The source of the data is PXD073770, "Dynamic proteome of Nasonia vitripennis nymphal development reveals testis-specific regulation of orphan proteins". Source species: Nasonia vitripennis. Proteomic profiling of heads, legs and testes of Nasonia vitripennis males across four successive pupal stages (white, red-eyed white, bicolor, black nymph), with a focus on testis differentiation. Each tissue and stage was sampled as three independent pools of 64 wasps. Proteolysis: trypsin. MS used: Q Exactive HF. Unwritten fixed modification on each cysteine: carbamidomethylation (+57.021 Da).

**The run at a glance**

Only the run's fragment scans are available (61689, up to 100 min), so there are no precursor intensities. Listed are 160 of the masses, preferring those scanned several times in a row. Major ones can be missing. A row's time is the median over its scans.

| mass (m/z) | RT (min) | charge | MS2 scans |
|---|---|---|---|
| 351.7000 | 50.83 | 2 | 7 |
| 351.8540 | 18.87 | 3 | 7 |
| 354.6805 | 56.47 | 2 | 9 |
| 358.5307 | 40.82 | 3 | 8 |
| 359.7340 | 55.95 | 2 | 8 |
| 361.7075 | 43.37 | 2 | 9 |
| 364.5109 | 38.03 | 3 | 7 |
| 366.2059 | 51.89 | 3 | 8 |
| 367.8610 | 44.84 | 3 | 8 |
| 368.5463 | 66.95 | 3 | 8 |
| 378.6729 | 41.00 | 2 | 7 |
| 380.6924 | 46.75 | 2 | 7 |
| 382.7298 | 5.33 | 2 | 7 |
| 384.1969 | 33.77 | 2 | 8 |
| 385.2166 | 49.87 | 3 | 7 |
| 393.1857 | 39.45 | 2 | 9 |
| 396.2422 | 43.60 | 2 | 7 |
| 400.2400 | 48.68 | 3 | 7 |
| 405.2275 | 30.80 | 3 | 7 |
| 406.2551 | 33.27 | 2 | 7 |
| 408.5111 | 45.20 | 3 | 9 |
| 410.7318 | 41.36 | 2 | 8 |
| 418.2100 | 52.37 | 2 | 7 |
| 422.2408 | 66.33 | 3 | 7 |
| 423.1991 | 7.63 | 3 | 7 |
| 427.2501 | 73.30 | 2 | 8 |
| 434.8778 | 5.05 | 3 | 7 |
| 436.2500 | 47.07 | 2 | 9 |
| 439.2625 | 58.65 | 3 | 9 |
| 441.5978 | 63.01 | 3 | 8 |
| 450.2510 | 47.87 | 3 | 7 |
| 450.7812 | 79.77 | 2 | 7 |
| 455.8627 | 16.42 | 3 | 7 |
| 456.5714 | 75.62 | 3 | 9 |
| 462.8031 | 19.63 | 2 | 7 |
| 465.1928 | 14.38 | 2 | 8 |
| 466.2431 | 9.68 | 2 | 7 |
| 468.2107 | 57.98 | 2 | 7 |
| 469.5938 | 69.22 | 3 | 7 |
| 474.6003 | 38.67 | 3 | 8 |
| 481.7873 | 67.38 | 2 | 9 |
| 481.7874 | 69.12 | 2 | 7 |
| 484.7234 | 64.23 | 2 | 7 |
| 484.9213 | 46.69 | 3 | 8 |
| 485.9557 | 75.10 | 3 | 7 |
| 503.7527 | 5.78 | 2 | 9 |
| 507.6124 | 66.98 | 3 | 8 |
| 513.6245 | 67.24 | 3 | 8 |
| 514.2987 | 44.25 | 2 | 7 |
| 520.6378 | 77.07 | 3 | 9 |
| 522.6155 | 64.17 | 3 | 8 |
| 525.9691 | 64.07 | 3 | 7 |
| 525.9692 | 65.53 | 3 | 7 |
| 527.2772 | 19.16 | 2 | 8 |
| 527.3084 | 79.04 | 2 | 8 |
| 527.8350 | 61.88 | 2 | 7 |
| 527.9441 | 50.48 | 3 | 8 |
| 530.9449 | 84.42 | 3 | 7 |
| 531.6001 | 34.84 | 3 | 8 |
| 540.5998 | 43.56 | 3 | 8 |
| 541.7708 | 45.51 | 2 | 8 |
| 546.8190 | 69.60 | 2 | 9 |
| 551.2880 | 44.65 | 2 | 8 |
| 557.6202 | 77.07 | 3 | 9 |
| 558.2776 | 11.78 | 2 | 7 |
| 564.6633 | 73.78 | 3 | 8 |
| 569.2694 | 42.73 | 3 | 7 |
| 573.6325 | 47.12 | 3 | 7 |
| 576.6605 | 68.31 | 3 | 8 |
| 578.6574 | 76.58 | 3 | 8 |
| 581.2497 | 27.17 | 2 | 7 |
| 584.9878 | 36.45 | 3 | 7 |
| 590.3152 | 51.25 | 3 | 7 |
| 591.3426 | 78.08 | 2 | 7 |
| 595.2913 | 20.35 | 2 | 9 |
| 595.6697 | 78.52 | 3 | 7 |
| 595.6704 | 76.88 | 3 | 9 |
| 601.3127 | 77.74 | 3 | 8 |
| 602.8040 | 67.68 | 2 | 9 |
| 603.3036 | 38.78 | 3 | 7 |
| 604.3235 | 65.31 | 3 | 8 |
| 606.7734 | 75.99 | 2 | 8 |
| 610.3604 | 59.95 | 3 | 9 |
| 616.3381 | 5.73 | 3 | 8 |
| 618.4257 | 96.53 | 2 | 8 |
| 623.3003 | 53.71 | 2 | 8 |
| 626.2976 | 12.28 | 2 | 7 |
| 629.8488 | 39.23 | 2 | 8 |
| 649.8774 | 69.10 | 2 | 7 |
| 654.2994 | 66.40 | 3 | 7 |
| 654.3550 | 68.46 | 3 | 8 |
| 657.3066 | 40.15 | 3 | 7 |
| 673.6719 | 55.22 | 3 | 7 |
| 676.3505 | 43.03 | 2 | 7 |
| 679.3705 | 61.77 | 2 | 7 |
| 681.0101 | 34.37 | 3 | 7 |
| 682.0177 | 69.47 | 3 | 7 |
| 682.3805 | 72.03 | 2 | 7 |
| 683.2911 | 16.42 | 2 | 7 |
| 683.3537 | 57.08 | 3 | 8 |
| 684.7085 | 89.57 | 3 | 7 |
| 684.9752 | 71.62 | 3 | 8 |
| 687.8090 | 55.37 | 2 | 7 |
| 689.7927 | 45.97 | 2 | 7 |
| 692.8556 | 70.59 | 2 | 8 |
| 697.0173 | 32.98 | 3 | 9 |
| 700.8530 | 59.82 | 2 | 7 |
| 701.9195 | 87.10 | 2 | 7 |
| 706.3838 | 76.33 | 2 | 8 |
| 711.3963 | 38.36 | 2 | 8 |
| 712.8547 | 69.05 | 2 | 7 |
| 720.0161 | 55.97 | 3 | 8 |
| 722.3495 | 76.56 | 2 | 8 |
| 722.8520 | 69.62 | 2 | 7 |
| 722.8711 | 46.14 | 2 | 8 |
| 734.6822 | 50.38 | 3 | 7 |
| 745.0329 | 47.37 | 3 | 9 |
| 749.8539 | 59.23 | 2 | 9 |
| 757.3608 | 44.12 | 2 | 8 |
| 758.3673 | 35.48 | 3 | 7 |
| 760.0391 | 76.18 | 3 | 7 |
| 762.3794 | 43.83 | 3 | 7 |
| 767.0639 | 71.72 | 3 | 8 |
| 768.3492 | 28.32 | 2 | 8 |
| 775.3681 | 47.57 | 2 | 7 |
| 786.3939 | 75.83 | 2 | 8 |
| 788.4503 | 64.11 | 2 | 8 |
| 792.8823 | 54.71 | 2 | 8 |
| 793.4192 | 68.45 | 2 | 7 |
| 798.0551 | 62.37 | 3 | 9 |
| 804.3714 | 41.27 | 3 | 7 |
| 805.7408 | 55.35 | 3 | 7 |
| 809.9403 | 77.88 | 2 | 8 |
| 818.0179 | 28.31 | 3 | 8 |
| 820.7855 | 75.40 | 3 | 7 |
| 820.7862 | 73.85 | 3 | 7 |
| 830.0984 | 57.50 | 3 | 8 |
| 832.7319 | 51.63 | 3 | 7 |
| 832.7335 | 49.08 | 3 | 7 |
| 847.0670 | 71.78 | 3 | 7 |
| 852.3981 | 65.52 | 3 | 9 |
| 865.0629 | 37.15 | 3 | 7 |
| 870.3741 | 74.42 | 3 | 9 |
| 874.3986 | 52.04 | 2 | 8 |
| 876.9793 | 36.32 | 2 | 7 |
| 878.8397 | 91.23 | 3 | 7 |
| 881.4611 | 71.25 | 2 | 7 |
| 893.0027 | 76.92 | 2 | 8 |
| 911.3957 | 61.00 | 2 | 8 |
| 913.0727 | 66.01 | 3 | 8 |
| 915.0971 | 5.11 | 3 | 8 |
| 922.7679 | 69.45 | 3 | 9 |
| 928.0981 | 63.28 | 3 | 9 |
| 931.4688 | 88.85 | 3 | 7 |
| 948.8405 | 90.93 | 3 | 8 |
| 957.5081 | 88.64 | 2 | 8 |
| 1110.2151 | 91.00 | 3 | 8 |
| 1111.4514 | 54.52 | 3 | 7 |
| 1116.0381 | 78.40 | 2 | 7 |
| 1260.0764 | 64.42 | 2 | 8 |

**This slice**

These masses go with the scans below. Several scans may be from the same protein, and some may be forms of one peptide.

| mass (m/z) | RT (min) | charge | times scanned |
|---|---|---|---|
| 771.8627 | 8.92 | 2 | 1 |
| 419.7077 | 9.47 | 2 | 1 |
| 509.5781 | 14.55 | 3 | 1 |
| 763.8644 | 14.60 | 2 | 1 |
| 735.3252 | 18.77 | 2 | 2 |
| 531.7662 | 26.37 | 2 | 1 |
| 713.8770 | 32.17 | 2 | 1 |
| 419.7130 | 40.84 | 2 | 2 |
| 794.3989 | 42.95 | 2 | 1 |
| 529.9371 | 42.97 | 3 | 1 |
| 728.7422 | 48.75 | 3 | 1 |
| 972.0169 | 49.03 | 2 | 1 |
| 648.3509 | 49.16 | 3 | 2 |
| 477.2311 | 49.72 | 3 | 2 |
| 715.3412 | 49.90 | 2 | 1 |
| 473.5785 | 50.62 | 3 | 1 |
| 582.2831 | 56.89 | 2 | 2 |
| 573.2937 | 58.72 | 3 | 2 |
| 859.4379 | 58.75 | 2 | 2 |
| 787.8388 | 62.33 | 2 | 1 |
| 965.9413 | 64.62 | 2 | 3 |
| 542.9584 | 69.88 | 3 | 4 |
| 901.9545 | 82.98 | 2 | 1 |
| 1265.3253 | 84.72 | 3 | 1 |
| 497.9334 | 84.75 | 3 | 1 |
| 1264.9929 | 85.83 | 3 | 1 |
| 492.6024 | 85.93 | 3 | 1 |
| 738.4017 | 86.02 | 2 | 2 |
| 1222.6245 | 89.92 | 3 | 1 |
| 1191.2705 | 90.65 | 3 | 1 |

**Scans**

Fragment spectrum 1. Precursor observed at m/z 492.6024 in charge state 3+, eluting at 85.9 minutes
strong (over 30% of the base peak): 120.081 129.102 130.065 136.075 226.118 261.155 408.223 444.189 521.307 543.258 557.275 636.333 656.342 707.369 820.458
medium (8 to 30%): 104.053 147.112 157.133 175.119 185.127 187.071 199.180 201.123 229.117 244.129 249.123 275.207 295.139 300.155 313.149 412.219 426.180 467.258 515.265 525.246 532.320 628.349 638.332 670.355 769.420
Rank 1: VPGASMILADLFNK
Assignment confidence: 0.99
Source protein: Probable methylmalonate-semialdehyde/malonate-semialdehyde dehydrogenase [acylating], mitochondrial (A0A7M7T9Z3)
Annotated peaks:
m/z 147.112: y1 +K
m/z 261.155: y2 +N
m/z 408.223: y3 +F
m/z 521.307: y4 +L
m/z 636.333: y5 +D
m/z 707.369: y6 +A
m/z 820.458: y7 +L
m/z 412.219: b5
m/z 543.258: b6 +M
m/z 656.342: b7 +I
m/z 769.420: b8 +L
m/z 129.102: y1-H2O
m/z 244.129: y2-NH3
m/z 525.246: b6-H2O
m/z 638.332: b7-H2O
m/z 515.265: a6
m/z 628.349: a7
m/z 157.133: internal LA-CO
m/z 185.127: internal LA
m/z 187.071: internal AD
m/z 201.123: internal DL-CO
m/z 226.118: internal PGA
m/z 229.117: internal DL
m/z 300.155: internal LAD
m/z 313.149: internal PGAS
m/z 444.189: internal PGASM
m/z 557.275: internal PGASMI
m/z 104.053: M immonium
m/z 120.081: F immonium

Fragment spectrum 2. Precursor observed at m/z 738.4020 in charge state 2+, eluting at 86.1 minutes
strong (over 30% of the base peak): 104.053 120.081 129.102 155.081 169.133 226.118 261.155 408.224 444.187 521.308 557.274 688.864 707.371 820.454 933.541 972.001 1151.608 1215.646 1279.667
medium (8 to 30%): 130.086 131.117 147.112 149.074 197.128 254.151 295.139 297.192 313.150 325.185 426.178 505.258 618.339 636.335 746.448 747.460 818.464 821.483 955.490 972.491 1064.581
Same neutral mass as scan 1, in a different charge state and at about the same time. Recurring here: scan 1's y1, y2, y3, y4, y5, y6 and y7.
Rank 1: VPGASMILADLFNK
Assignment confidence: 0.99
Source protein: Probable methylmalonate-semialdehyde/malonate-semialdehyde dehydrogenase [acylating], mitochondrial (A0A7M7T9Z3)
Annotated peaks:
m/z 147.112: y1 +K
m/z 261.155: y2 +N
m/z 408.224: y3 +F
m/z 521.308: y4 +L
m/z 636.335: y5 +D
m/z 707.371: y6 +A
m/z 820.454: y7 +L
m/z 933.541: y8 +I
m/z 1064.581: y9 +M
m/z 1151.608: y10 +S
m/z 1279.667: y12 +GA
m/z 688.864: y13(2+) +P
m/z 197.128: b2 +VP
m/z 254.151: b3 +G
m/z 325.185: b4 +A
m/z 955.490: b10
m/z 1215.646: b12 +LF
m/z 129.102: y1-H2O
m/z 130.086: y1-NH3
m/z 169.133: a2
m/z 297.192: a4
m/z 155.081: internal PG
m/z 226.118: internal PGA
m/z 313.150: internal PGAS
m/z 444.187: internal PGASM
m/z 557.274: internal PGASMI
m/z 104.053: M immonium
m/z 120.081: F immonium

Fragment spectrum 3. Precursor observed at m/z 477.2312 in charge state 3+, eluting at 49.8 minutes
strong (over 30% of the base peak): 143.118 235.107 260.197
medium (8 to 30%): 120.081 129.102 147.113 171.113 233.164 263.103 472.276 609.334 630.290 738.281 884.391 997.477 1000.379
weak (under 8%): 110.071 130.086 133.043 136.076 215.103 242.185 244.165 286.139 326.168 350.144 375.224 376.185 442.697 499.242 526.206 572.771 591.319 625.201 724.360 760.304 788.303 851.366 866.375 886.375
Rank 1: AVDFICDHPDIK
Assignment confidence: 0.99
Source protein: Probable methylmalonate-semialdehyde/malonate-semialdehyde dehydrogenase [acylating], mitochondrial (A0A7M7T9Z3)
Annotated peaks:
m/z 147.113: y1 +K
m/z 260.197: y2 +I
m/z 375.224: y3 +D
m/z 472.276: y4 +P
m/z 609.334: y5 +H
m/z 724.360: y6 +D
m/z 884.391: y7 +C
m/z 442.697: y7(2+)
m/z 997.477: y8 +I
m/z 499.242: y8(2+)
m/z 572.771: y9(2+) +F
m/z 630.290: y10(2+) +D
m/z 171.113: b2 +AV
m/z 286.139: b3 +D
m/z 129.102: y1-H2O
m/z 130.086: y1-NH3
m/z 242.185: y2-H2O
m/z 591.319: y5-H2O
m/z 866.375: y7-H2O
m/z 143.118: a2
m/z 215.103: internal VD
m/z 235.107: internal DF-CO
m/z 263.103: internal DF
m/z 326.168: internal PDI
m/z 350.144: internal DHP
m/z 376.185: internal DFI
m/z 526.206: internal ICDH
m/z 110.071: H immonium
m/z 120.081: F immonium
m/z 133.043: C(cam) immonium

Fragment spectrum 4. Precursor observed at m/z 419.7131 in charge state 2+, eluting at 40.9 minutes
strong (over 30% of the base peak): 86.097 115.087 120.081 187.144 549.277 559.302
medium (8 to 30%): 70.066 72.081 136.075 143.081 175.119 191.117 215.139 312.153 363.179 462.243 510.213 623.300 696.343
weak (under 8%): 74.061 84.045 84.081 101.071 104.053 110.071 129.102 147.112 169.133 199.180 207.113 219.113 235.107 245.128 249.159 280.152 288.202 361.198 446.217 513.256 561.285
Rank 1: AAFSTWR
Assignment confidence: 0.99
Source protein: Probable methylmalonate-semialdehyde/malonate-semialdehyde dehydrogenase [acylating], mitochondrial (A0A7M7T9Z3)
Annotated peaks:
m/z 175.119: y1 +R
m/z 361.198: y2 +W
m/z 462.243: y3 +T
m/z 549.277: y4 +S
m/z 696.343: y5 +F
m/z 143.081: b2 +AA
m/z 115.087: a2
m/z 74.061: T immonium
m/z 120.081: F immonium

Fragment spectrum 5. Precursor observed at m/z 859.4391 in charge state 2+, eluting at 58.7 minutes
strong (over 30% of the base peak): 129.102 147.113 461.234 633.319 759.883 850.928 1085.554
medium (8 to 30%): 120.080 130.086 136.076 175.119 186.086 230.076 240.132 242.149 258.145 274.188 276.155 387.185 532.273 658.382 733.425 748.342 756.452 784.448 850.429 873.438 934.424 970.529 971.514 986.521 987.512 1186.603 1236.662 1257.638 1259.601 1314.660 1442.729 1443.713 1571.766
Rank 1: GPIRFNVWDTAGQEK
Assignment confidence: 0.99
Source protein: GTP-binding nuclear protein (100114116, A0A7M7T8U8)
Annotated peaks:
m/z 147.113: y1 +K
m/z 276.155: y2 +E
m/z 461.234: y4 +GQ
m/z 532.273: y5 +A
m/z 633.319: y6 +T
m/z 748.342: y7 +D
m/z 934.424: y8 +W
m/z 784.448: b7
m/z 970.529: b8 +W
m/z 1085.554: b9 +D
m/z 1186.603: b10 +T
m/z 1257.638: b11 +A
m/z 1314.660: b12 +G
m/z 1442.729: b13 +Q
m/z 1571.766: b14 +E
m/z 129.102: y1-H2O
m/z 130.086: y1-NH3
m/z 258.145: y2-H2O
m/z 387.185: y3-NH3
m/z 756.452: a7
m/z 850.429: precursor-H2O(2+)
m/z 850.928: precursor-NH3(2+)
m/z 186.086: internal GQ
m/z 120.080: F immonium

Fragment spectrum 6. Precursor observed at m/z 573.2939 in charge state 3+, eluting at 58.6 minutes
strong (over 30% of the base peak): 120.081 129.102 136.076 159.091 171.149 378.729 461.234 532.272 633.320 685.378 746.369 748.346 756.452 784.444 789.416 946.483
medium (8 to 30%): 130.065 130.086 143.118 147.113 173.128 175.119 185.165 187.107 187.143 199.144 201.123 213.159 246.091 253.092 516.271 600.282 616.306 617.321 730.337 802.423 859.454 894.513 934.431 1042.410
The same neutral mass as scan 5, at another charge and at about the same time. Recurring here: that scan's b7, y1, y4, y5, y6, y7 and y8.
Rank 1: GPIRFNVWDTAGQEK
Assignment confidence: 0.99
Source protein: GTP-binding nuclear protein (100114116, A0A7M7T8U8)
Annotated peaks:
m/z 147.113: y1 +K
m/z 461.234: y4 +GQE
m/z 532.272: y5 +A
m/z 633.320: y6 +T
m/z 748.346: y7 +D
m/z 934.431: y8 +W
m/z 685.378: b6
m/z 784.444: b7 +V
m/z 129.102: y1-H2O
m/z 130.086: y1-NH3
m/z 730.337: y7-H2O
m/z 756.452: a7
m/z 120.081: F immonium
m/z 159.091: W immonium

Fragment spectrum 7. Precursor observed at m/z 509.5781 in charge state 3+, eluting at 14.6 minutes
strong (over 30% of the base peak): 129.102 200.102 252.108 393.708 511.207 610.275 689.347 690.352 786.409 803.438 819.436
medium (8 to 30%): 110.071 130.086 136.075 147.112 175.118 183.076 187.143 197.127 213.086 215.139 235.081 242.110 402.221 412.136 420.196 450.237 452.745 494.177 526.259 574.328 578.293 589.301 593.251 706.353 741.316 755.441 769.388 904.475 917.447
Rank 1: NHCVVMPDANKNK
Assignment confidence: 0.99
Source protein: Probable methylmalonate-semialdehyde/malonate-semialdehyde dehydrogenase [acylating], mitochondrial (A0A7M7T9Z3)
Annotated peaks:
m/z 147.112: y1 +K
m/z 574.328: y5
m/z 786.409: y7 +PD
m/z 393.708: y7(2+)
m/z 917.447: y8 +M
m/z 252.108: b2 +NH
m/z 412.136: b3 +C
m/z 511.207: b4 +V
m/z 610.275: b5 +V
m/z 741.316: b6 +M
m/z 129.102: y1-H2O
m/z 130.086: y1-NH3
m/z 769.388: y7-NH3
m/z 235.081: b2-NH3
m/z 494.177: b4-NH3
m/z 593.251: b5-NH3
m/z 213.086: internal PD
m/z 526.259: internal PDANK
m/z 110.071: H immonium
Likely interfering peptide: AQLQQGM(ox)VK (2+), giving b2 200.102, y4 450.237, y5 578.293, y6 706.353, y7 819.436

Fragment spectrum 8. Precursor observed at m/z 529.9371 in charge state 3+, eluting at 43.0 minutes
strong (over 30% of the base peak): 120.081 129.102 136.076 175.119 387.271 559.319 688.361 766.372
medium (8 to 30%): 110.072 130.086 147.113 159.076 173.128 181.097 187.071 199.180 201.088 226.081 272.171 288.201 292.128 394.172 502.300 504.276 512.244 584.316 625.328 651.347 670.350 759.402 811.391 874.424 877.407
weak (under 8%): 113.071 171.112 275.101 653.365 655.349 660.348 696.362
Rank 1: ENGKTLADAEGDVLR
Assignment confidence: 0.99
Source protein: Probable methylmalonate-semialdehyde/malonate-semialdehyde dehydrogenase [acylating], mitochondrial (A0A7M7T9Z3)
Annotated peaks:
m/z 175.119: y1 +R
m/z 288.201: y2 +L
m/z 387.271: y3 +V
m/z 502.300: y4 +D
m/z 559.319: y5 +G
m/z 688.361: y6 +E
m/z 759.402: y7 +A
m/z 874.424: y8 +D
m/z 670.350: y6-H2O
m/z 226.081: b2-H2O
m/z 512.244: b5-H2O
m/z 625.328: b6-H2O
m/z 696.362: b7-H2O
m/z 811.391: b8-H2O
m/z 159.076: internal AD-CO
m/z 187.071: internal AD
m/z 201.088: internal AE

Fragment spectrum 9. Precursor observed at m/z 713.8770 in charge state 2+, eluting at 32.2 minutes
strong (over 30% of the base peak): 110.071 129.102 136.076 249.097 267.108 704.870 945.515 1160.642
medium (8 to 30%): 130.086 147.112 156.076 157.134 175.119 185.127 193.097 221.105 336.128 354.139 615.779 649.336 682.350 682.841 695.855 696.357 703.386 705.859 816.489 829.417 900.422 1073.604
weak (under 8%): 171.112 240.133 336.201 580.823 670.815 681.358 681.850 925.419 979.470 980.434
Rank 1: EHSKELAMNLVR
Assignment confidence: 0.99
Source protein: Probable methylmalonate-semialdehyde/malonate-semialdehyde dehydrogenase [acylating], mitochondrial (A0A7M7T9Z3)
Annotated peaks:
m/z 175.119: y1 +R
m/z 703.386: y6
m/z 945.515: y8 +EL
m/z 1073.604: y9 +K
m/z 1160.642: y10 +S
m/z 580.823: y10(2+)
m/z 267.108: b2 +EH
m/z 354.139: b3 +S
m/z 249.097: b2-H2O
m/z 336.128: b3-H2O
m/z 704.870: precursor-H2O(2+)
m/z 157.134: internal LA-CO
m/z 185.127: internal LA
m/z 110.071: H immonium

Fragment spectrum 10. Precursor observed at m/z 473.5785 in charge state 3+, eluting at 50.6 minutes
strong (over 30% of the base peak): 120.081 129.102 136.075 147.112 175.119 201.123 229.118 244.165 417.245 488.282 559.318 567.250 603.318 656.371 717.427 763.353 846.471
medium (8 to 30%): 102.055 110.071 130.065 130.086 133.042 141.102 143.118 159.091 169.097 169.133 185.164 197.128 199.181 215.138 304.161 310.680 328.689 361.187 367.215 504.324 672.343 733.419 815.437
Rank 1: AFRLDCPAALER
Assignment confidence: 0.99
Source protein: Vacuolar protein sorting-associated protein 28 homolog (100114195, A0A7M7GCK2)
Annotated peaks:
m/z 175.119: y1 +R
m/z 304.161: y2 +E
m/z 417.245: y3 +L
m/z 488.282: y4 +A
m/z 559.318: y5 +A
m/z 656.371: y6 +P
m/z 328.689: y6(2+)
m/z 603.318: b5
m/z 763.353: b6 +C
m/z 102.055: E immonium
m/z 120.081: F immonium
m/z 133.042: C(cam) immonium

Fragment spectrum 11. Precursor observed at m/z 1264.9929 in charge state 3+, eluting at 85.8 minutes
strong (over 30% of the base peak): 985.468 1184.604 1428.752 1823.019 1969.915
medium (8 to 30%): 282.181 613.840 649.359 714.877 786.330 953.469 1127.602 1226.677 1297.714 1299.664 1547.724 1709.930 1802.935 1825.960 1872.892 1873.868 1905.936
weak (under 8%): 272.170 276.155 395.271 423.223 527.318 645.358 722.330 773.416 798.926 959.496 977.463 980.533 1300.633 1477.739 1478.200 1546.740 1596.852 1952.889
Rank 1: KLIGDPNLEFVAMPALLPPEVTM(ox)DPQWQQQIEK isolated at M+1
Assignment confidence: 0.99
Source protein: GTP-binding nuclear protein (100114116, A0A7M7T8U8)
Annotated peaks:
m/z 276.155: y2 +EK
m/z 645.358: y5 +QQI
m/z 773.416: y6 +Q
m/z 959.496: y7 +W
m/z 1184.604: y9 +PQ
m/z 1547.724: y12 +TM(ox)D
m/z 1872.892: y15 +PEV
m/z 1969.915: y16 +P
m/z 985.468: y16(2+)
m/z 527.318: b5
m/z 980.533: b9
m/z 1127.602: b10 +F
m/z 1226.677: b11 +V
m/z 613.840: b11(2+)
m/z 1297.714: b12 +A
m/z 649.359: b12(2+)
m/z 1428.752: b13 +M
m/z 714.877: b13(2+)
m/z 1596.852: b15 +PA
m/z 798.926: b15(2+)
m/z 1709.930: b16 +L
m/z 1823.019: b17 +L
m/z 1905.936: y16-CH4SO
m/z 1952.889: y16-NH3
m/z 953.469: y16-CH4SO(2+)
m/z 395.271: b4-NH3
m/z 282.181: internal PAL
m/z 423.223: internal PPEV

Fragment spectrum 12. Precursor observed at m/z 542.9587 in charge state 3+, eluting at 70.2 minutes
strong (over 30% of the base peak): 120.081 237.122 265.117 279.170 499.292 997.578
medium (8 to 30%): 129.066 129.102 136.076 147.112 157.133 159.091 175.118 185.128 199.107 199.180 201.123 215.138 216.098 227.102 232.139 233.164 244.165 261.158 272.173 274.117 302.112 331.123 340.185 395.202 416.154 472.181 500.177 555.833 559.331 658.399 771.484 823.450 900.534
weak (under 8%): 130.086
Rank 1: TNDWIPEIVNAAKR
Assignment confidence: 0.99
Source protein: Probable methylmalonate-semialdehyde/malonate-semialdehyde dehydrogenase [acylating], mitochondrial (A0A7M7T9Z3)
Annotated peaks:
m/z 175.118: y1 +R
m/z 559.331: y5
m/z 658.399: y6 +V
m/z 771.484: y7 +I
m/z 900.534: y8 +E
m/z 997.578: y9 +P
m/z 499.292: y9(2+)
m/z 555.833: y10(2+) +I
m/z 216.098: b2 +TN
m/z 331.123: b3 +D
m/z 500.177: b4-NH3
m/z 340.185: internal IPE
m/z 416.154: internal NDW
m/z 159.091: W immonium

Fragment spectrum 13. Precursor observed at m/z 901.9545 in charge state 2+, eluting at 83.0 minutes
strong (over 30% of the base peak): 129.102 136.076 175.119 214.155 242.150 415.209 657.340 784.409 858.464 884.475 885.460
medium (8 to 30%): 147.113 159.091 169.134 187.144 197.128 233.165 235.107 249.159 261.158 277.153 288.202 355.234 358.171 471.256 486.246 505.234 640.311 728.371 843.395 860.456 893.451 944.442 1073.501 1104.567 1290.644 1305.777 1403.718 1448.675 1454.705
Rank 1: QLIFDLETSYNAFNK
Assignment confidence: 0.99
Source protein: Vacuolar protein sorting-associated protein 28 homolog (100114195, A0A7M7GCK2)
Annotated peaks:
m/z 147.113: y1 +K
m/z 261.158: y2 +N
m/z 843.395: y7
m/z 944.442: y8 +T
m/z 1073.501: y9 +E
m/z 1448.675: y12 +FDL
m/z 242.150: b2 +QL
m/z 355.234: b3 +I
m/z 129.102: y1-H2O
m/z 214.155: a2
m/z 893.451: precursor-NH3(2+)
m/z 136.076: Y immonium

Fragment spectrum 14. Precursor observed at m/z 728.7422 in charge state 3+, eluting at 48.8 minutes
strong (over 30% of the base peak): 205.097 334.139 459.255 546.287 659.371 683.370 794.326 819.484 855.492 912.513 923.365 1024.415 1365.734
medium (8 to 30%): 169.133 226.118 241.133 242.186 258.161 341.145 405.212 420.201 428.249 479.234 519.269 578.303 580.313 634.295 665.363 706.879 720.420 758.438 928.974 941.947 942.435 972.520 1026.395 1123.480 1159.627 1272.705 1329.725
Rank 1: LKVNAGHVPGADLGPVISPQSK
Assignment confidence: 0.90
Source protein: Probable methylmalonate-semialdehyde/malonate-semialdehyde dehydrogenase [acylating], mitochondrial (A0A7M7T9Z3)
Annotated peaks:
m/z 459.255: y4
m/z 546.287: y5 +S
m/z 659.371: y6 +I
m/z 758.438: y7 +V
m/z 855.492: y8 +P
m/z 428.249: y8(2+)
m/z 912.513: y9 +G
m/z 1365.734: y14
m/z 683.370: y14(2+)
m/z 242.186: b2 +LK
m/z 720.420: b7
m/z 819.484: b8 +V
m/z 1159.627: b12
m/z 580.313: b12(2+)
m/z 1272.705: b13 +L
m/z 1329.725: b14 +G
m/z 665.363: b14(2+)
m/z 226.118: internal PQ
m/z 341.145: internal PGAD
Likely interfering peptide: FGEVTECDVMNR (2+), giving b2 205.097, b3 334.139, y3 420.201, y4 519.269, y5 634.295, y6 794.326, y7 923.365, y8 1024.415, y9 1123.480

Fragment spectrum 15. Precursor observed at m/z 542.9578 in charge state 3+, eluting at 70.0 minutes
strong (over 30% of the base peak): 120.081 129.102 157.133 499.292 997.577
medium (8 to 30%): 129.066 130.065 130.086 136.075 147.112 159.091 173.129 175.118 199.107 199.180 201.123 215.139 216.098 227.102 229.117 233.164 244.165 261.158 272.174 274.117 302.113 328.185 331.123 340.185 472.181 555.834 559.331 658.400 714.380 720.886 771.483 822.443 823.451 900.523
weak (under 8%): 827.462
Same precursor as scan 12 and at about the same time. Shared peaks include scan 12's y1, y5, y6, y7, y8, y9, y9(2+) and y10(2+).
Rank 1: TNDWIPEIVNAAKR
Assignment confidence: 0.99
Source protein: Probable methylmalonate-semialdehyde/malonate-semialdehyde dehydrogenase [acylating], mitochondrial (A0A7M7T9Z3)
Annotated peaks:
m/z 175.118: y1 +R
m/z 559.331: y5
m/z 658.400: y6 +V
m/z 771.483: y7 +I
m/z 900.523: y8 +E
m/z 997.577: y9 +P
m/z 499.292: y9(2+)
m/z 555.834: y10(2+) +I
m/z 216.098: b2 +TN
m/z 331.123: b3 +D
m/z 340.185: internal IPE
m/z 159.091: W immonium

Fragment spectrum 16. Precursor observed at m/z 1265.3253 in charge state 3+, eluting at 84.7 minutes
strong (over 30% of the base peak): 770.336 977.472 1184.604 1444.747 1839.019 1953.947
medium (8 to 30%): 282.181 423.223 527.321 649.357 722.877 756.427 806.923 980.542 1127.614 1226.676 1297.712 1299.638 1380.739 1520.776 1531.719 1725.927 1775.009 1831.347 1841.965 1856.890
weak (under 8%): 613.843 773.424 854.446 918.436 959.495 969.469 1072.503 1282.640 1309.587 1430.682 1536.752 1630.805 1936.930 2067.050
Rank 1: KLIGDPNLEFVAM(ox)PALLPPEVTMDPQWQQQIEK isolated at M+2
Assignment confidence: 0.99
Source protein: GTP-binding nuclear protein (100114116, A0A7M7T8U8)
Annotated peaks:
m/z 773.424: y6
m/z 959.495: y7 +W
m/z 1184.604: y9 +PQ
m/z 1299.638: y10 +D
m/z 1430.682: y11 +M
m/z 1531.719: y12 +T
m/z 1630.805: y13 +V
m/z 1856.890: y15 +PE
m/z 1953.947: y16 +P
m/z 977.472: y16(2+)
m/z 2067.050: y17 +L
m/z 527.321: b5
m/z 980.542: b9
m/z 1127.614: b10 +F
m/z 1226.676: b11 +V
m/z 613.843: b11(2+)
m/z 1297.712: b12 +A
m/z 649.357: b12(2+)
m/z 1444.747: b13 +M(ox)
m/z 722.877: b13(2+)
m/z 806.923: b15(2+) +PA
m/z 1725.927: b16 +L
m/z 1839.019: b17 +L
m/z 1936.930: y16-NH3
m/z 854.446: b16-H2O(2+)
m/z 1775.009: b17-CH4SO
m/z 282.181: internal PAL
m/z 423.223: internal PPEV

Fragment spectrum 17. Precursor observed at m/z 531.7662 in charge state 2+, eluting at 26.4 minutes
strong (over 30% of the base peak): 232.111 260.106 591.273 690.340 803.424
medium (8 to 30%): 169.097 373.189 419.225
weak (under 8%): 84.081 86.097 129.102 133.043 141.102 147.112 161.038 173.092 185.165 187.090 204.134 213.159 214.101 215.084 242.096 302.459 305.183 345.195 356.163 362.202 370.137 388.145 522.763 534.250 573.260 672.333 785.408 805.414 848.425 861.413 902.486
Rank 1: CVLVGDGGTGK
Assignment confidence: 0.99
Source protein: GTP-binding nuclear protein (100114116, A0A7M7T8U8)
Annotated peaks:
m/z 147.112: y1 +K
m/z 204.134: y2 +G
m/z 305.183: y3 +T
m/z 362.202: y4 +G
m/z 419.225: y5 +G
m/z 534.250: y6 +D
m/z 591.273: y7 +G
m/z 690.340: y8 +V
m/z 803.424: y9 +L
m/z 902.486: y10 +V
m/z 260.106: b2 +CV
m/z 373.189: b3 +L
m/z 129.102: y1-H2O
m/z 573.260: y7-H2O
m/z 672.333: y8-H2O
m/z 785.408: y9-H2O
m/z 242.096: b2-H2O
m/z 133.043: a1
m/z 232.111: a2
m/z 345.195: a3
m/z 522.763: precursor-H2O(2+)
m/z 185.165: internal VL-CO
m/z 213.159: internal VL
m/z 84.081: K-NH3 immonium
m/z 86.097: L/I immonium

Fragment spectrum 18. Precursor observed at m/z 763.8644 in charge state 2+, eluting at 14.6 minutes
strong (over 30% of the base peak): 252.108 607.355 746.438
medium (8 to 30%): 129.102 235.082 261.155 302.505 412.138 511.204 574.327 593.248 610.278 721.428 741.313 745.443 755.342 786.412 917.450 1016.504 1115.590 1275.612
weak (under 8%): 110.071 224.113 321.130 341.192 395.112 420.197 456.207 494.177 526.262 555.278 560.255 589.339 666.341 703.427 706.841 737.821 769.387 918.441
Same neutral mass as scan 7, at another charge and at about the same time. Shared peaks include scan 7's b2, b3, b4, b5, b6, y5, y7 and y8.
Rank 1: NHCVVMPDANKNK
Assignment confidence: 0.99
Source protein: Probable methylmalonate-semialdehyde/malonate-semialdehyde dehydrogenase [acylating], mitochondrial (A0A7M7T9Z3)
Annotated peaks:
m/z 261.155: y2 +NK
m/z 574.327: y5 +ANK
m/z 786.412: y7 +PD
m/z 917.450: y8 +M
m/z 1016.504: y9 +V
m/z 1115.590: y10 +V
m/z 1275.612: y11 +C
m/z 706.841: y12(2+) +H
m/z 252.108: b2 +NH
m/z 412.138: b3 +C
m/z 511.204: b4 +V
m/z 610.278: b5 +V
m/z 741.313: b6 +M
m/z 129.102: y1-H2O
m/z 769.387: y7-NH3
m/z 235.082: b2-NH3
m/z 395.112: b3-NH3
m/z 494.177: b4-NH3
m/z 593.248: b5-NH3
m/z 224.113: a2
m/z 755.342: precursor-NH3(2+)
m/z 526.262: internal PDANK
m/z 110.071: H immonium

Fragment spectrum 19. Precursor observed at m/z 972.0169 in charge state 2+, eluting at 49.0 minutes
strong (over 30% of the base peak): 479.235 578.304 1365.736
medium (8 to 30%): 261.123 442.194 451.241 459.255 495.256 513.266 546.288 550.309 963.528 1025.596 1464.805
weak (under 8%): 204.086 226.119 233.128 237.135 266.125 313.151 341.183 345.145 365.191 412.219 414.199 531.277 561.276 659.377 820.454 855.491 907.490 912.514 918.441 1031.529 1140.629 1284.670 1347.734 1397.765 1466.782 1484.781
Against scan 14, the neutral mass is about 241.19 Da lighter. The peaks in common include scan 14's y4, y5, y6, y8, y9 and y14. Shifted by that mass: that scan's b7 to 479.235 (b5 here), b8 to 578.304 (b6 here), b12 to 918.441 (b10 here), b13 to 1031.529 (b11 here).
Rank 1: VNAGHVPGADLGPVISPQSK
Assignment confidence: 0.90
Source protein: Probable methylmalonate-semialdehyde/malonate-semialdehyde dehydrogenase [acylating], mitochondrial (A0A7M7T9Z3)
Annotated peaks:
m/z 459.255: y4
m/z 546.288: y5 +S
m/z 659.377: y6 +I
m/z 855.491: y8 +PV
m/z 912.514: y9 +G
m/z 1025.596: y10 +L
m/z 1140.629: y11 +D
m/z 1365.736: y14 +PGA
m/z 1464.805: y15 +V
m/z 479.235: b5
m/z 578.304: b6 +V
m/z 918.441: b10
m/z 1031.529: b11 +L
m/z 1284.670: b14 +GPV
m/z 1397.765: b15 +I
m/z 1484.781: b16 +S
m/z 1347.734: y14-H2O
m/z 561.276: b6-NH3
m/z 1466.782: b16-H2O
m/z 451.241: a5
m/z 550.309: a6
m/z 226.119: internal PQ
m/z 237.135: internal HV
m/z 266.125: internal AGH
m/z 313.151: internal SPQ
m/z 365.191: internal AGHV

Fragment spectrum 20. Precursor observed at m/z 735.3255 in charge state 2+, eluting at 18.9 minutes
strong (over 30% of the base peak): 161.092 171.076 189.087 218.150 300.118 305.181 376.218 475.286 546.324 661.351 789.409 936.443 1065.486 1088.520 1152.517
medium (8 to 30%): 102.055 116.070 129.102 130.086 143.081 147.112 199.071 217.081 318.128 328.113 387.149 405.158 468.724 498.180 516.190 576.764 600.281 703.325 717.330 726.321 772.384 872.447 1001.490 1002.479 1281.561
Rank 1: STESEM(ox)QDAVASAK
Assignment confidence: 0.99
Source protein: Probable methylmalonate-semialdehyde/malonate-semialdehyde dehydrogenase [acylating], mitochondrial (A0A7M7T9Z3)
Annotated peaks:
m/z 147.112: y1 +K
m/z 218.150: y2 +A
m/z 305.181: y3 +S
m/z 376.218: y4 +A
m/z 475.286: y5 +V
m/z 546.324: y6 +A
m/z 661.351: y7 +D
m/z 789.409: y8 +Q
m/z 936.443: y9 +M(ox)
m/z 468.724: y9(2+)
m/z 1065.486: y10 +E
m/z 1152.517: y11 +S
m/z 576.764: y11(2+)
m/z 1281.561: y12 +E
m/z 189.087: b2 +ST
m/z 318.128: b3 +E
m/z 405.158: b4 +S
m/z 129.102: y1-H2O
m/z 130.086: y1-NH3
m/z 772.384: y8-NH3
m/z 872.447: y9-CH4SO
m/z 1001.490: y10-CH4SO
m/z 1088.520: y11-CH4SO
m/z 171.076: b2-H2O
m/z 300.118: b3-H2O
m/z 387.149: b4-H2O
m/z 516.190: b5-H2O
m/z 161.092: a2
m/z 703.325: precursor-CH4SO(2+)
m/z 726.321: precursor-H2O(2+)
m/z 199.071: internal ES-H2O
m/z 217.081: internal ES
m/z 102.055: E immonium

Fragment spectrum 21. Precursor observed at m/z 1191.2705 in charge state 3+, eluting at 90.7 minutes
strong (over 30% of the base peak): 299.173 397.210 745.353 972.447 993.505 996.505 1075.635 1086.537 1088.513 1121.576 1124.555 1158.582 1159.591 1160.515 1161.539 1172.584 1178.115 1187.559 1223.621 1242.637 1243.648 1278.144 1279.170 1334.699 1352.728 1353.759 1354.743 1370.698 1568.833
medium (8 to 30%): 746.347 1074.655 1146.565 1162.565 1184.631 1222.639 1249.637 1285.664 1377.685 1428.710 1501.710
Rank 1: GLQIVDMCAGIPSLLLGESLNNISTDMDTISYK isolated at M+3
Assignment confidence: 0.60
Source protein: Probable methylmalonate-semialdehyde/malonate-semialdehyde dehydrogenase [acylating], mitochondrial (A0A7M7T9Z3), if the peptide is right
Annotated peaks:
m/z 397.210: y3 +SYK
m/z 972.447: y8
m/z 1160.515: y10 +ST
m/z 1501.710: y13 +NNI
m/z 299.173: b3 +GLQ
m/z 1158.582: b11
m/z 1568.833: b15
m/z 1159.591: b11 13C

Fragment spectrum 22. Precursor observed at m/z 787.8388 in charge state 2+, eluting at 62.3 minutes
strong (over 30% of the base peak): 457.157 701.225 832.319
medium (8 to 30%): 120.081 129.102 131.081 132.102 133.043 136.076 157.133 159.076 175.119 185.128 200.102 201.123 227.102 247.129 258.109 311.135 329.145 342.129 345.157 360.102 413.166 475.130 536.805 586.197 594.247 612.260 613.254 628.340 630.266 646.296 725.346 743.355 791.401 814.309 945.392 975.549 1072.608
Rank 1: EAQETALPEDDEDL
Assignment confidence: 0.90
Source protein: GTP-binding nuclear protein (100114116, A0A7M7T8U8)
Annotated peaks:
m/z 132.102: y1 +L
m/z 247.129: y2 +D
m/z 832.319: y7
m/z 329.145: b3 +EAQ
m/z 630.266: b6 +ETA
m/z 743.355: b7 +L
m/z 814.309: y7-H2O
m/z 311.135: b3-H2O
m/z 612.260: b6-H2O
m/z 725.346: b7-H2O
m/z 342.129: internal PED
m/z 360.102: internal EDD
m/z 457.157: internal PEDD
m/z 475.130: internal DDED
m/z 586.197: internal PEDDE
m/z 701.225: internal PEDDED

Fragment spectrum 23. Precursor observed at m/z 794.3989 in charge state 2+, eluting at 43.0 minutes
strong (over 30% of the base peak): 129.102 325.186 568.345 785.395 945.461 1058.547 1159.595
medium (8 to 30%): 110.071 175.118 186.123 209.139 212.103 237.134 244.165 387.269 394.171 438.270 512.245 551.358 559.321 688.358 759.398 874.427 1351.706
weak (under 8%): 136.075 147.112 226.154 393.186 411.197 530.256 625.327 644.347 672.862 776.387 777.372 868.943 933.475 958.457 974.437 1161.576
The same neutral mass as scan 8, in a different charge state and at about the same time. Recurring here: scan 8's y1, y3, y5, y6, y7 and y8.
Rank 1: ENGKTLADAEGDVLR
Assignment confidence: 0.99
Source protein: Probable methylmalonate-semialdehyde/malonate-semialdehyde dehydrogenase [acylating], mitochondrial (A0A7M7T9Z3)
Annotated peaks:
m/z 175.118: y1 +R
m/z 387.269: y3 +VL
m/z 559.321: y5 +GD
m/z 688.358: y6 +E
m/z 759.398: y7 +A
m/z 874.427: y8 +D
m/z 945.461: y9 +A
m/z 1058.547: y10 +L
m/z 1159.595: y11 +T
m/z 644.347: y12(2+) +K
m/z 672.862: y13(2+) +G
m/z 530.256: b5
m/z 411.197: b4-H2O
m/z 512.245: b5-H2O
m/z 625.327: b6-H2O
m/z 785.395: precursor-H2O(2+)
m/z 186.123: internal GK

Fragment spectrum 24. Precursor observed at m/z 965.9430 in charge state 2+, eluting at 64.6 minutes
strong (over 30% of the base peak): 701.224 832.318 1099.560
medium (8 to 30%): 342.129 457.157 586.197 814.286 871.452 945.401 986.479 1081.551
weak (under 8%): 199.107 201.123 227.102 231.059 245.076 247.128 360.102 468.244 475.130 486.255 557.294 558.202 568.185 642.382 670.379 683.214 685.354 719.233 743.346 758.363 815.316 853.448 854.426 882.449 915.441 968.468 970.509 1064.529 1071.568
Relative to scan 22, the neutral mass is about 356.21 Da heavier. Shared peaks include scan 22's y2 and y7. Moved by the same mass: scan 22's b3 to 685.354 (b6 here), b6 to 986.479 (b9 here), b7 to 1099.560 (b10 here).
Rank 1: DLKEAQETALPEDDEDL
Assignment confidence: 0.90
Source protein: GTP-binding nuclear protein (100114116, A0A7M7T8U8)
Annotated peaks:
m/z 247.128: y2 +DL
m/z 832.318: y7
m/z 945.401: y8 +L
m/z 486.255: b4
m/z 557.294: b5 +A
m/z 685.354: b6 +Q
m/z 915.441: b8 +ET
m/z 986.479: b9 +A
m/z 1099.560: b10 +L
m/z 468.244: b4-H2O
m/z 968.468: b9-H2O
m/z 1081.551: b10-H2O
m/z 201.123: a2
m/z 1071.568: a10
m/z 199.107: internal PE-CO
m/z 227.102: internal PE
m/z 231.059: internal DD
m/z 245.076: internal ED
m/z 342.129: internal PED
m/z 360.102: internal EDD
m/z 457.157: internal PEDD
m/z 475.130: internal DDED
m/z 586.197: internal PEDDE
m/z 701.224: internal PEDDED

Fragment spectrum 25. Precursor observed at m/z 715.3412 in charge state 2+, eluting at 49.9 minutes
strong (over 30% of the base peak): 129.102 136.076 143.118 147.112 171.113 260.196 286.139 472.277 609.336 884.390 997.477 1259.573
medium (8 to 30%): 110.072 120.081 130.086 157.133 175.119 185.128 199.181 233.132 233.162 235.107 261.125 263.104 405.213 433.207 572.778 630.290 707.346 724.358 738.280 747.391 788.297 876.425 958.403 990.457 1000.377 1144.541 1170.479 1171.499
The same neutral mass as scan 3, in a different charge state and at about the same time. Recurring here: that scan's y2, y4, y5, y6, y7, y8, y9(2+) and y10(2+).
Rank 1: AVDFICDHPDIK
Assignment confidence: 0.99
Source protein: Probable methylmalonate-semialdehyde/malonate-semialdehyde dehydrogenase [acylating], mitochondrial (A0A7M7T9Z3)
Annotated peaks:
m/z 147.112: y1 +K
m/z 260.196: y2 +I
m/z 472.277: y4 +PD
m/z 609.336: y5 +H
m/z 724.358: y6 +D
m/z 884.390: y7 +C
m/z 997.477: y8 +I
m/z 1144.541: y9 +F
m/z 572.778: y9(2+)
m/z 1259.573: y10 +D
m/z 630.290: y10(2+)
m/z 171.113: b2 +AV
m/z 286.139: b3 +D
m/z 433.207: b4 +F
m/z 958.403: b8
m/z 1170.479: b10 +PD
m/z 129.102: y1-H2O
m/z 130.086: y1-NH3
m/z 143.118: a2
m/z 405.213: a4
m/z 235.107: internal DF-CO
m/z 263.104: internal DF
m/z 110.072: H immonium
m/z 120.081: F immonium

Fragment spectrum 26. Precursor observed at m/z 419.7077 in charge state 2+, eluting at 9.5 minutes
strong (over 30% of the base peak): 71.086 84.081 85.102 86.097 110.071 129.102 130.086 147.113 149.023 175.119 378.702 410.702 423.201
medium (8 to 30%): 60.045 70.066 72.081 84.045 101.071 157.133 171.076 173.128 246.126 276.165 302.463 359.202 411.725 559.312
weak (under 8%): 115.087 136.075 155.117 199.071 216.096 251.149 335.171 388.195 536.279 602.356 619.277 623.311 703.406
Rank 1: QSSIM(ox)TR
Assignment confidence: 0.99
Source protein: Probable methylmalonate-semialdehyde/malonate-semialdehyde dehydrogenase [acylating], mitochondrial (A0A7M7T9Z3)
Annotated peaks:
m/z 175.119: y1 +R
m/z 276.165: y2 +T
m/z 423.201: y3 +M(ox)
m/z 536.279: y4 +I
m/z 623.311: y5 +S
m/z 216.096: b2 +QS
m/z 359.202: y3-CH4SO
m/z 559.312: y5-CH4SO
m/z 199.071: b2-NH3
m/z 101.071: a1
m/z 410.702: precursor-H2O(2+)
m/z 60.045: S immonium
m/z 84.045: Q-NH3 immonium
m/z 86.097: L/I immonium

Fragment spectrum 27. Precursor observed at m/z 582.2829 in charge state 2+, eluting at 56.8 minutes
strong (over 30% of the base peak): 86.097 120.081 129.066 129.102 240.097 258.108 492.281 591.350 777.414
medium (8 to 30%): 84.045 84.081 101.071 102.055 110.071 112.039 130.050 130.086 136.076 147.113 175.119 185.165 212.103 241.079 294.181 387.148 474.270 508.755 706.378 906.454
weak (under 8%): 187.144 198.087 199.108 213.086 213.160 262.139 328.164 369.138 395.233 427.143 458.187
Rank 1: (ac)-SQEADVPTFK
Assignment confidence: 0.99
Source protein: GTP-binding nuclear protein (100114116, A0A7M7T8U8)
Annotated peaks:
m/z 147.113: y1 +K
m/z 294.181: y2 +F
m/z 395.233: y3 +T
m/z 492.281: y4 +P
m/z 591.350: y5 +V
m/z 706.378: y6 +D
m/z 777.414: y7 +A
m/z 906.454: y8 +E
m/z 130.050: b1 +(ac)-S
m/z 258.108: b2 +Q
m/z 387.148: b3 +E
m/z 458.187: b4 +A
m/z 129.102: y1-H2O
m/z 130.086: y1-NH3
m/z 474.270: y4-H2O
m/z 508.755: y9-H2O(2+)
m/z 240.097: b2-H2O
m/z 241.079: b2-NH3
m/z 369.138: b3-H2O
m/z 102.055: a1
m/z 199.108: internal PT
m/z 84.045: E-H2O immonium
m/z 84.081: K-NH3 immonium
m/z 101.071: Q immonium
m/z 120.081: F immonium

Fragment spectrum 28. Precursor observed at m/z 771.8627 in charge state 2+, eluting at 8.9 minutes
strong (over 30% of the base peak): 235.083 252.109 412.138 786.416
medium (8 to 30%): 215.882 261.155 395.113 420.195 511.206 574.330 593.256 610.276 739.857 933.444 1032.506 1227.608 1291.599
Relative to scan 18, the neutral mass is about 16.00 Da heavier. The peaks in common include scan 18's b2, b3, b4, b5, y2, y5 and y7. Shifted by that mass: that scan's y8 to 933.444, y9 to 1032.506, y11 to 1291.599.
Rank 1: NHCVVM(ox)PDANKNK
Assignment confidence: 0.99
Source protein: Probable methylmalonate-semialdehyde/malonate-semialdehyde dehydrogenase [acylating], mitochondrial (A0A7M7T9Z3)
Annotated peaks:
m/z 261.155: y2 +NK
m/z 574.330: y5 +ANK
m/z 786.416: y7 +PD
m/z 933.444: y8 +M(ox)
m/z 1032.506: y9 +V
m/z 1291.599: y11 +CV
m/z 252.109: b2 +NH
m/z 412.138: b3 +C
m/z 511.206: b4 +V
m/z 610.276: b5 +V
m/z 1227.608: y11-CH4SO
m/z 235.083: b2-NH3
m/z 395.113: b3-NH3
m/z 593.256: b5-NH3
m/z 739.857: precursor-CH4SO(2+)

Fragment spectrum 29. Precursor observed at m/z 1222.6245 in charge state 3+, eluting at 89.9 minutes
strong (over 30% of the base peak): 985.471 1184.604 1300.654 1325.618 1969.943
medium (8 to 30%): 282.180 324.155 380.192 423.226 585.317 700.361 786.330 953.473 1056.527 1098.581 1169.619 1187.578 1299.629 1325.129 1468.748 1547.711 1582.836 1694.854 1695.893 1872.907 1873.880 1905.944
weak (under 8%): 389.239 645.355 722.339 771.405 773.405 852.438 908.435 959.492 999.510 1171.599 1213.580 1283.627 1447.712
Rank 1: LIGDPNLEFVAMPALLPPEVTM(ox)DPQWQQQIEK isolated at M+2
Assignment confidence: 0.90
Source protein: GTP-binding nuclear protein (100114116, A0A7M7T8U8)
Annotated peaks:
m/z 389.239: y3 +IEK
m/z 645.355: y5 +QQ
m/z 773.405: y6 +Q
m/z 959.492: y7 +W
m/z 1184.604: y9 +PQ
m/z 1299.629: y10 +D
m/z 1547.711: y12 +TM(ox)
m/z 1969.943: y16
m/z 985.471: y16(2+)
m/z 1283.627: y22(2+)
m/z 852.438: b8
m/z 999.510: b9 +F
m/z 1098.581: b10 +V
m/z 1169.619: b11 +A
m/z 1300.654: b12 +M
m/z 1468.748: b14 +PA
m/z 953.473: y16-CH4SO(2+)
m/z 282.180: internal PAL
m/z 324.155: internal PPE
m/z 700.361: internal PNLEFV

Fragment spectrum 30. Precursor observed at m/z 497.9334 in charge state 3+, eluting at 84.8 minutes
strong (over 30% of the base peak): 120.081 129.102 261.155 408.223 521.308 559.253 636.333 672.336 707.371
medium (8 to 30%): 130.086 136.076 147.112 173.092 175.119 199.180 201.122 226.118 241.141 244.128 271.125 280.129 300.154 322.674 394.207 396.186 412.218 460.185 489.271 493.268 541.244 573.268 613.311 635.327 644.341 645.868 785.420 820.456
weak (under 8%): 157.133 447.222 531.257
Against scan 2, this peptide measures about 15.99 Da heavier. The peaks in common include scan 2's y1, y2, y3, y4, y5, y6 and y7.
Rank 1: VPGASM(ox)ILADLFNK
Assignment confidence: 0.98
Source protein: Probable methylmalonate-semialdehyde/malonate-semialdehyde dehydrogenase [acylating], mitochondrial (A0A7M7T9Z3)
Annotated peaks:
m/z 147.112: y1 +K
m/z 261.155: y2 +N
m/z 408.223: y3 +F
m/z 521.308: y4 +L
m/z 636.333: y5 +D
m/z 707.371: y6 +A
m/z 820.456: y7 +L
m/z 412.218: b5
m/z 559.253: b6 +M(ox)
m/z 672.336: b7 +I
m/z 785.420: b8 +L
m/z 129.102: y1-H2O
m/z 130.086: y1-NH3
m/z 244.128: y2-NH3
m/z 394.207: b5-H2O
m/z 541.244: b6-H2O
m/z 531.257: a6
m/z 644.341: a7
m/z 226.118: internal PGA
m/z 300.154: internal LAD
m/z 447.222: internal ADLF
m/z 460.185: internal PGASM(ox)
m/z 573.268: internal PGASM(ox)I
m/z 120.081: F immonium

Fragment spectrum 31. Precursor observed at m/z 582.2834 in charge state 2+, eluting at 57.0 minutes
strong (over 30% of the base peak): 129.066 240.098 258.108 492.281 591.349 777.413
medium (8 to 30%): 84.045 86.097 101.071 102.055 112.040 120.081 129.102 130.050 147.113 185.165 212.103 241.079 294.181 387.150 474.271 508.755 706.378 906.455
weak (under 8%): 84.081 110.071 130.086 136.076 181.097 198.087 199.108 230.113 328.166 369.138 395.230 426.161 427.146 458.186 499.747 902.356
Same precursor as scan 27 and at about the same time. Recurring here: scan 27's y1, y2, y3, y4, y5, y6, y7 and y8.
Rank 1: (ac)-SQEADVPTFK
Assignment confidence: 0.99
Source protein: GTP-binding nuclear protein (100114116, A0A7M7T8U8)
Annotated peaks:
m/z 147.113: y1 +K
m/z 294.181: y2 +F
m/z 395.230: y3 +T
m/z 492.281: y4 +P
m/z 591.349: y5 +V
m/z 706.378: y6 +D
m/z 777.413: y7 +A
m/z 906.455: y8 +E
m/z 130.050: b1 +(ac)-S
m/z 258.108: b2 +Q
m/z 387.150: b3 +E
m/z 458.186: b4 +A
m/z 129.102: y1-H2O
m/z 130.086: y1-NH3
m/z 474.271: y4-H2O
m/z 508.755: y9-H2O(2+)
m/z 240.098: b2-H2O
m/z 241.079: b2-NH3
m/z 369.138: b3-H2O
m/z 102.055: a1
m/z 230.113: a2
m/z 181.097: internal PT-H2O
m/z 199.108: internal PT
m/z 84.045: E-H2O immonium
m/z 84.081: K-NH3 immonium
m/z 101.071: Q immonium
m/z 120.081: F immonium

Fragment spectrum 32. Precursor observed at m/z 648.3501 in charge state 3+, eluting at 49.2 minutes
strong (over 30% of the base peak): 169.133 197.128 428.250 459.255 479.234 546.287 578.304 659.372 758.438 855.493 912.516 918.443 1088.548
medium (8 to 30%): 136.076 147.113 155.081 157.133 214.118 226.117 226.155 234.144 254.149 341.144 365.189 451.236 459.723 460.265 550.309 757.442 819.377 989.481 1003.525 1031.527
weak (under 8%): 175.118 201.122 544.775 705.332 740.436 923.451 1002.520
The same neutral mass as scan 19, in a different charge state and at about the same time. The peaks in common include scan 19's b6, b10, b11, y4, y5, y6, y8 and y9.
Rank 1: VNAGHVPGADLGPVISPQSK
Assignment confidence: 0.99
Source protein: Probable methylmalonate-semialdehyde/malonate-semialdehyde dehydrogenase [acylating], mitochondrial (A0A7M7T9Z3)
Annotated peaks:
m/z 147.113: y1 +K
m/z 234.144: y2 +S
m/z 459.255: y4 +PQ
m/z 546.287: y5 +S
m/z 659.372: y6 +I
m/z 758.438: y7 +V
m/z 855.493: y8 +P
m/z 428.250: y8(2+)
m/z 912.516: y9 +G
m/z 214.118: b2 +VN
m/z 479.234: b5 +AGH
m/z 578.304: b6 +V
m/z 918.443: b10
m/z 459.723: b10(2+)
m/z 1031.527: b11 +L
m/z 1088.548: b12 +G
m/z 544.775: b12(2+)
m/z 740.436: y7-H2O
m/z 550.309: a6
m/z 1003.525: a11
m/z 155.081: internal PG
m/z 169.133: internal VP-CO
m/z 197.128: internal VP
m/z 201.122: internal IS
m/z 226.117: internal PQ
m/z 254.149: internal VPG
m/z 341.144: internal PGAD

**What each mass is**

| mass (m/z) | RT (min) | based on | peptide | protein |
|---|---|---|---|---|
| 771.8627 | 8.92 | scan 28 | NHCVVM(ox)PDANKNK | Probable methylmalonate-semialdehyde/malonate-semialdehyde dehydrogenase [acylating], mitochondrial (A0A7M7T9Z3) |
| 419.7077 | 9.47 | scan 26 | QSSIM(ox)TR | Probable methylmalonate-semialdehyde/malonate-semialdehyde dehydrogenase [acylating], mitochondrial (A0A7M7T9Z3) |
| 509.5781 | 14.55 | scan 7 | NHCVVMPDANKNK | Probable methylmalonate-semialdehyde/malonate-semialdehyde dehydrogenase [acylating], mitochondrial (A0A7M7T9Z3) |
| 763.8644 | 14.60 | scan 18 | NHCVVMPDANKNK | Probable methylmalonate-semialdehyde/malonate-semialdehyde dehydrogenase [acylating], mitochondrial (A0A7M7T9Z3) |
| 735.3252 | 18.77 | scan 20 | STESEM(ox)QDAVASAK | Probable methylmalonate-semialdehyde/malonate-semialdehyde dehydrogenase [acylating], mitochondrial (A0A7M7T9Z3) |
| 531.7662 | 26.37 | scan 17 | CVLVGDGGTGK | GTP-binding nuclear protein (A0A7M7T8U8) |
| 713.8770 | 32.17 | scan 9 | EHSKELAMNLVR | Probable methylmalonate-semialdehyde/malonate-semialdehyde dehydrogenase [acylating], mitochondrial (A0A7M7T9Z3) |
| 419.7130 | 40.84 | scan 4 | AAFSTWR | Probable methylmalonate-semialdehyde/malonate-semialdehyde dehydrogenase [acylating], mitochondrial (A0A7M7T9Z3) |
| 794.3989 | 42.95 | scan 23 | ENGKTLADAEGDVLR | Probable methylmalonate-semialdehyde/malonate-semialdehyde dehydrogenase [acylating], mitochondrial (A0A7M7T9Z3) |
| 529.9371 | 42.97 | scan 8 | ENGKTLADAEGDVLR | Probable methylmalonate-semialdehyde/malonate-semialdehyde dehydrogenase [acylating], mitochondrial (A0A7M7T9Z3) |
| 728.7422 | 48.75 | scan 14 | LKVNAGHVPGADLGPVISPQSK | Probable methylmalonate-semialdehyde/malonate-semialdehyde dehydrogenase [acylating], mitochondrial (A0A7M7T9Z3) |
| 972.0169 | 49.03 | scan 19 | VNAGHVPGADLGPVISPQSK | Probable methylmalonate-semialdehyde/malonate-semialdehyde dehydrogenase [acylating], mitochondrial (A0A7M7T9Z3) |
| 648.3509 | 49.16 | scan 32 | VNAGHVPGADLGPVISPQSK | Probable methylmalonate-semialdehyde/malonate-semialdehyde dehydrogenase [acylating], mitochondrial (A0A7M7T9Z3) |
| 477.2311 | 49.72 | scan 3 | AVDFICDHPDIK | Probable methylmalonate-semialdehyde/malonate-semialdehyde dehydrogenase [acylating], mitochondrial (A0A7M7T9Z3) |
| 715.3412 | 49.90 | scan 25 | AVDFICDHPDIK | Probable methylmalonate-semialdehyde/malonate-semialdehyde dehydrogenase [acylating], mitochondrial (A0A7M7T9Z3) |
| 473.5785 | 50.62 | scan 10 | AFRLDCPAALER | Vacuolar protein sorting-associated protein 28 homolog (A0A7M7GCK2) |
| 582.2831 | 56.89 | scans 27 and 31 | (ac)-SQEADVPTFK | GTP-binding nuclear protein (A0A7M7T8U8) |
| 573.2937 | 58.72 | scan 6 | GPIRFNVWDTAGQEK | GTP-binding nuclear protein (A0A7M7T8U8) |
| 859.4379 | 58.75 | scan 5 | GPIRFNVWDTAGQEK | GTP-binding nuclear protein (A0A7M7T8U8) |
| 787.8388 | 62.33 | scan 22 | EAQETALPEDDEDL | GTP-binding nuclear protein (A0A7M7T8U8) |
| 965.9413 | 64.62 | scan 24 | DLKEAQETALPEDDEDL | GTP-binding nuclear protein (A0A7M7T8U8) |
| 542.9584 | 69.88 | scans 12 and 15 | TNDWIPEIVNAAKR | Probable methylmalonate-semialdehyde/malonate-semialdehyde dehydrogenase [acylating], mitochondrial (A0A7M7T9Z3) |
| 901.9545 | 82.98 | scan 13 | QLIFDLETSYNAFNK | Vacuolar protein sorting-associated protein 28 homolog (A0A7M7GCK2) |
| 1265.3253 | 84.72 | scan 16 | KLIGDPNLEFVAM(ox)PALLPPEVTMDPQWQQQIEK isolated at M+2 | GTP-binding nuclear protein (A0A7M7T8U8) |
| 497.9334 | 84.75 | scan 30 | VPGASM(ox)ILADLFNK | Probable methylmalonate-semialdehyde/malonate-semialdehyde dehydrogenase [acylating], mitochondrial (A0A7M7T9Z3) |
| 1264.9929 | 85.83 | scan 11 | KLIGDPNLEFVAMPALLPPEVTM(ox)DPQWQQQIEK isolated at M+1 | GTP-binding nuclear protein (A0A7M7T8U8) |
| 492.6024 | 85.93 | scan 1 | VPGASMILADLFNK | Probable methylmalonate-semialdehyde/malonate-semialdehyde dehydrogenase [acylating], mitochondrial (A0A7M7T9Z3) |
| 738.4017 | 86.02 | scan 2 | VPGASMILADLFNK | Probable methylmalonate-semialdehyde/malonate-semialdehyde dehydrogenase [acylating], mitochondrial (A0A7M7T9Z3) |
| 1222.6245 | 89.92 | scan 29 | LIGDPNLEFVAMPALLPPEVTM(ox)DPQWQQQIEK isolated at M+2 | GTP-binding nuclear protein (A0A7M7T8U8) |
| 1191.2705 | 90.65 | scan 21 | GLQIVDMCAGIPSLLLGESLNNISTDMDTISYK isolated at M+3 (uncertain) | Probable methylmalonate-semialdehyde/malonate-semialdehyde dehydrogenase [acylating], mitochondrial (A0A7M7T9Z3), if the peptide is right |

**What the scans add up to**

- Scans 1, 2, 3, 4, 7, 8, 9, 12, 14, 15, 18, 19, 20, 23, 25, 26, 28, 30 and 32: 11 peptides of Probable methylmalonate-semialdehyde/malonate-semialdehyde dehydrogenase [acylating], mitochondrial (A0A7M7T9Z3). These scans cover residues 86-113, 126-152, 226-239, 256-267, 300-312 and 341-376 of its 546 residues. Scan 21 may belong here too.
- Scans 5, 6, 11, 16, 17, 22, 24, 27, 29 and 31: 7 peptides of GTP-binding nuclear protein (100114116, A0A7M7T8U8). These scans cover residues 2-22, 56-70 and 166-215 of its 215 residues.
- Scans 10 and 13: 2 peptides of Vacuolar protein sorting-associated protein 28 homolog (100114195, A0A7M7GCK2). These scans cover residues 88-99 and 193-207 of its 212 residues.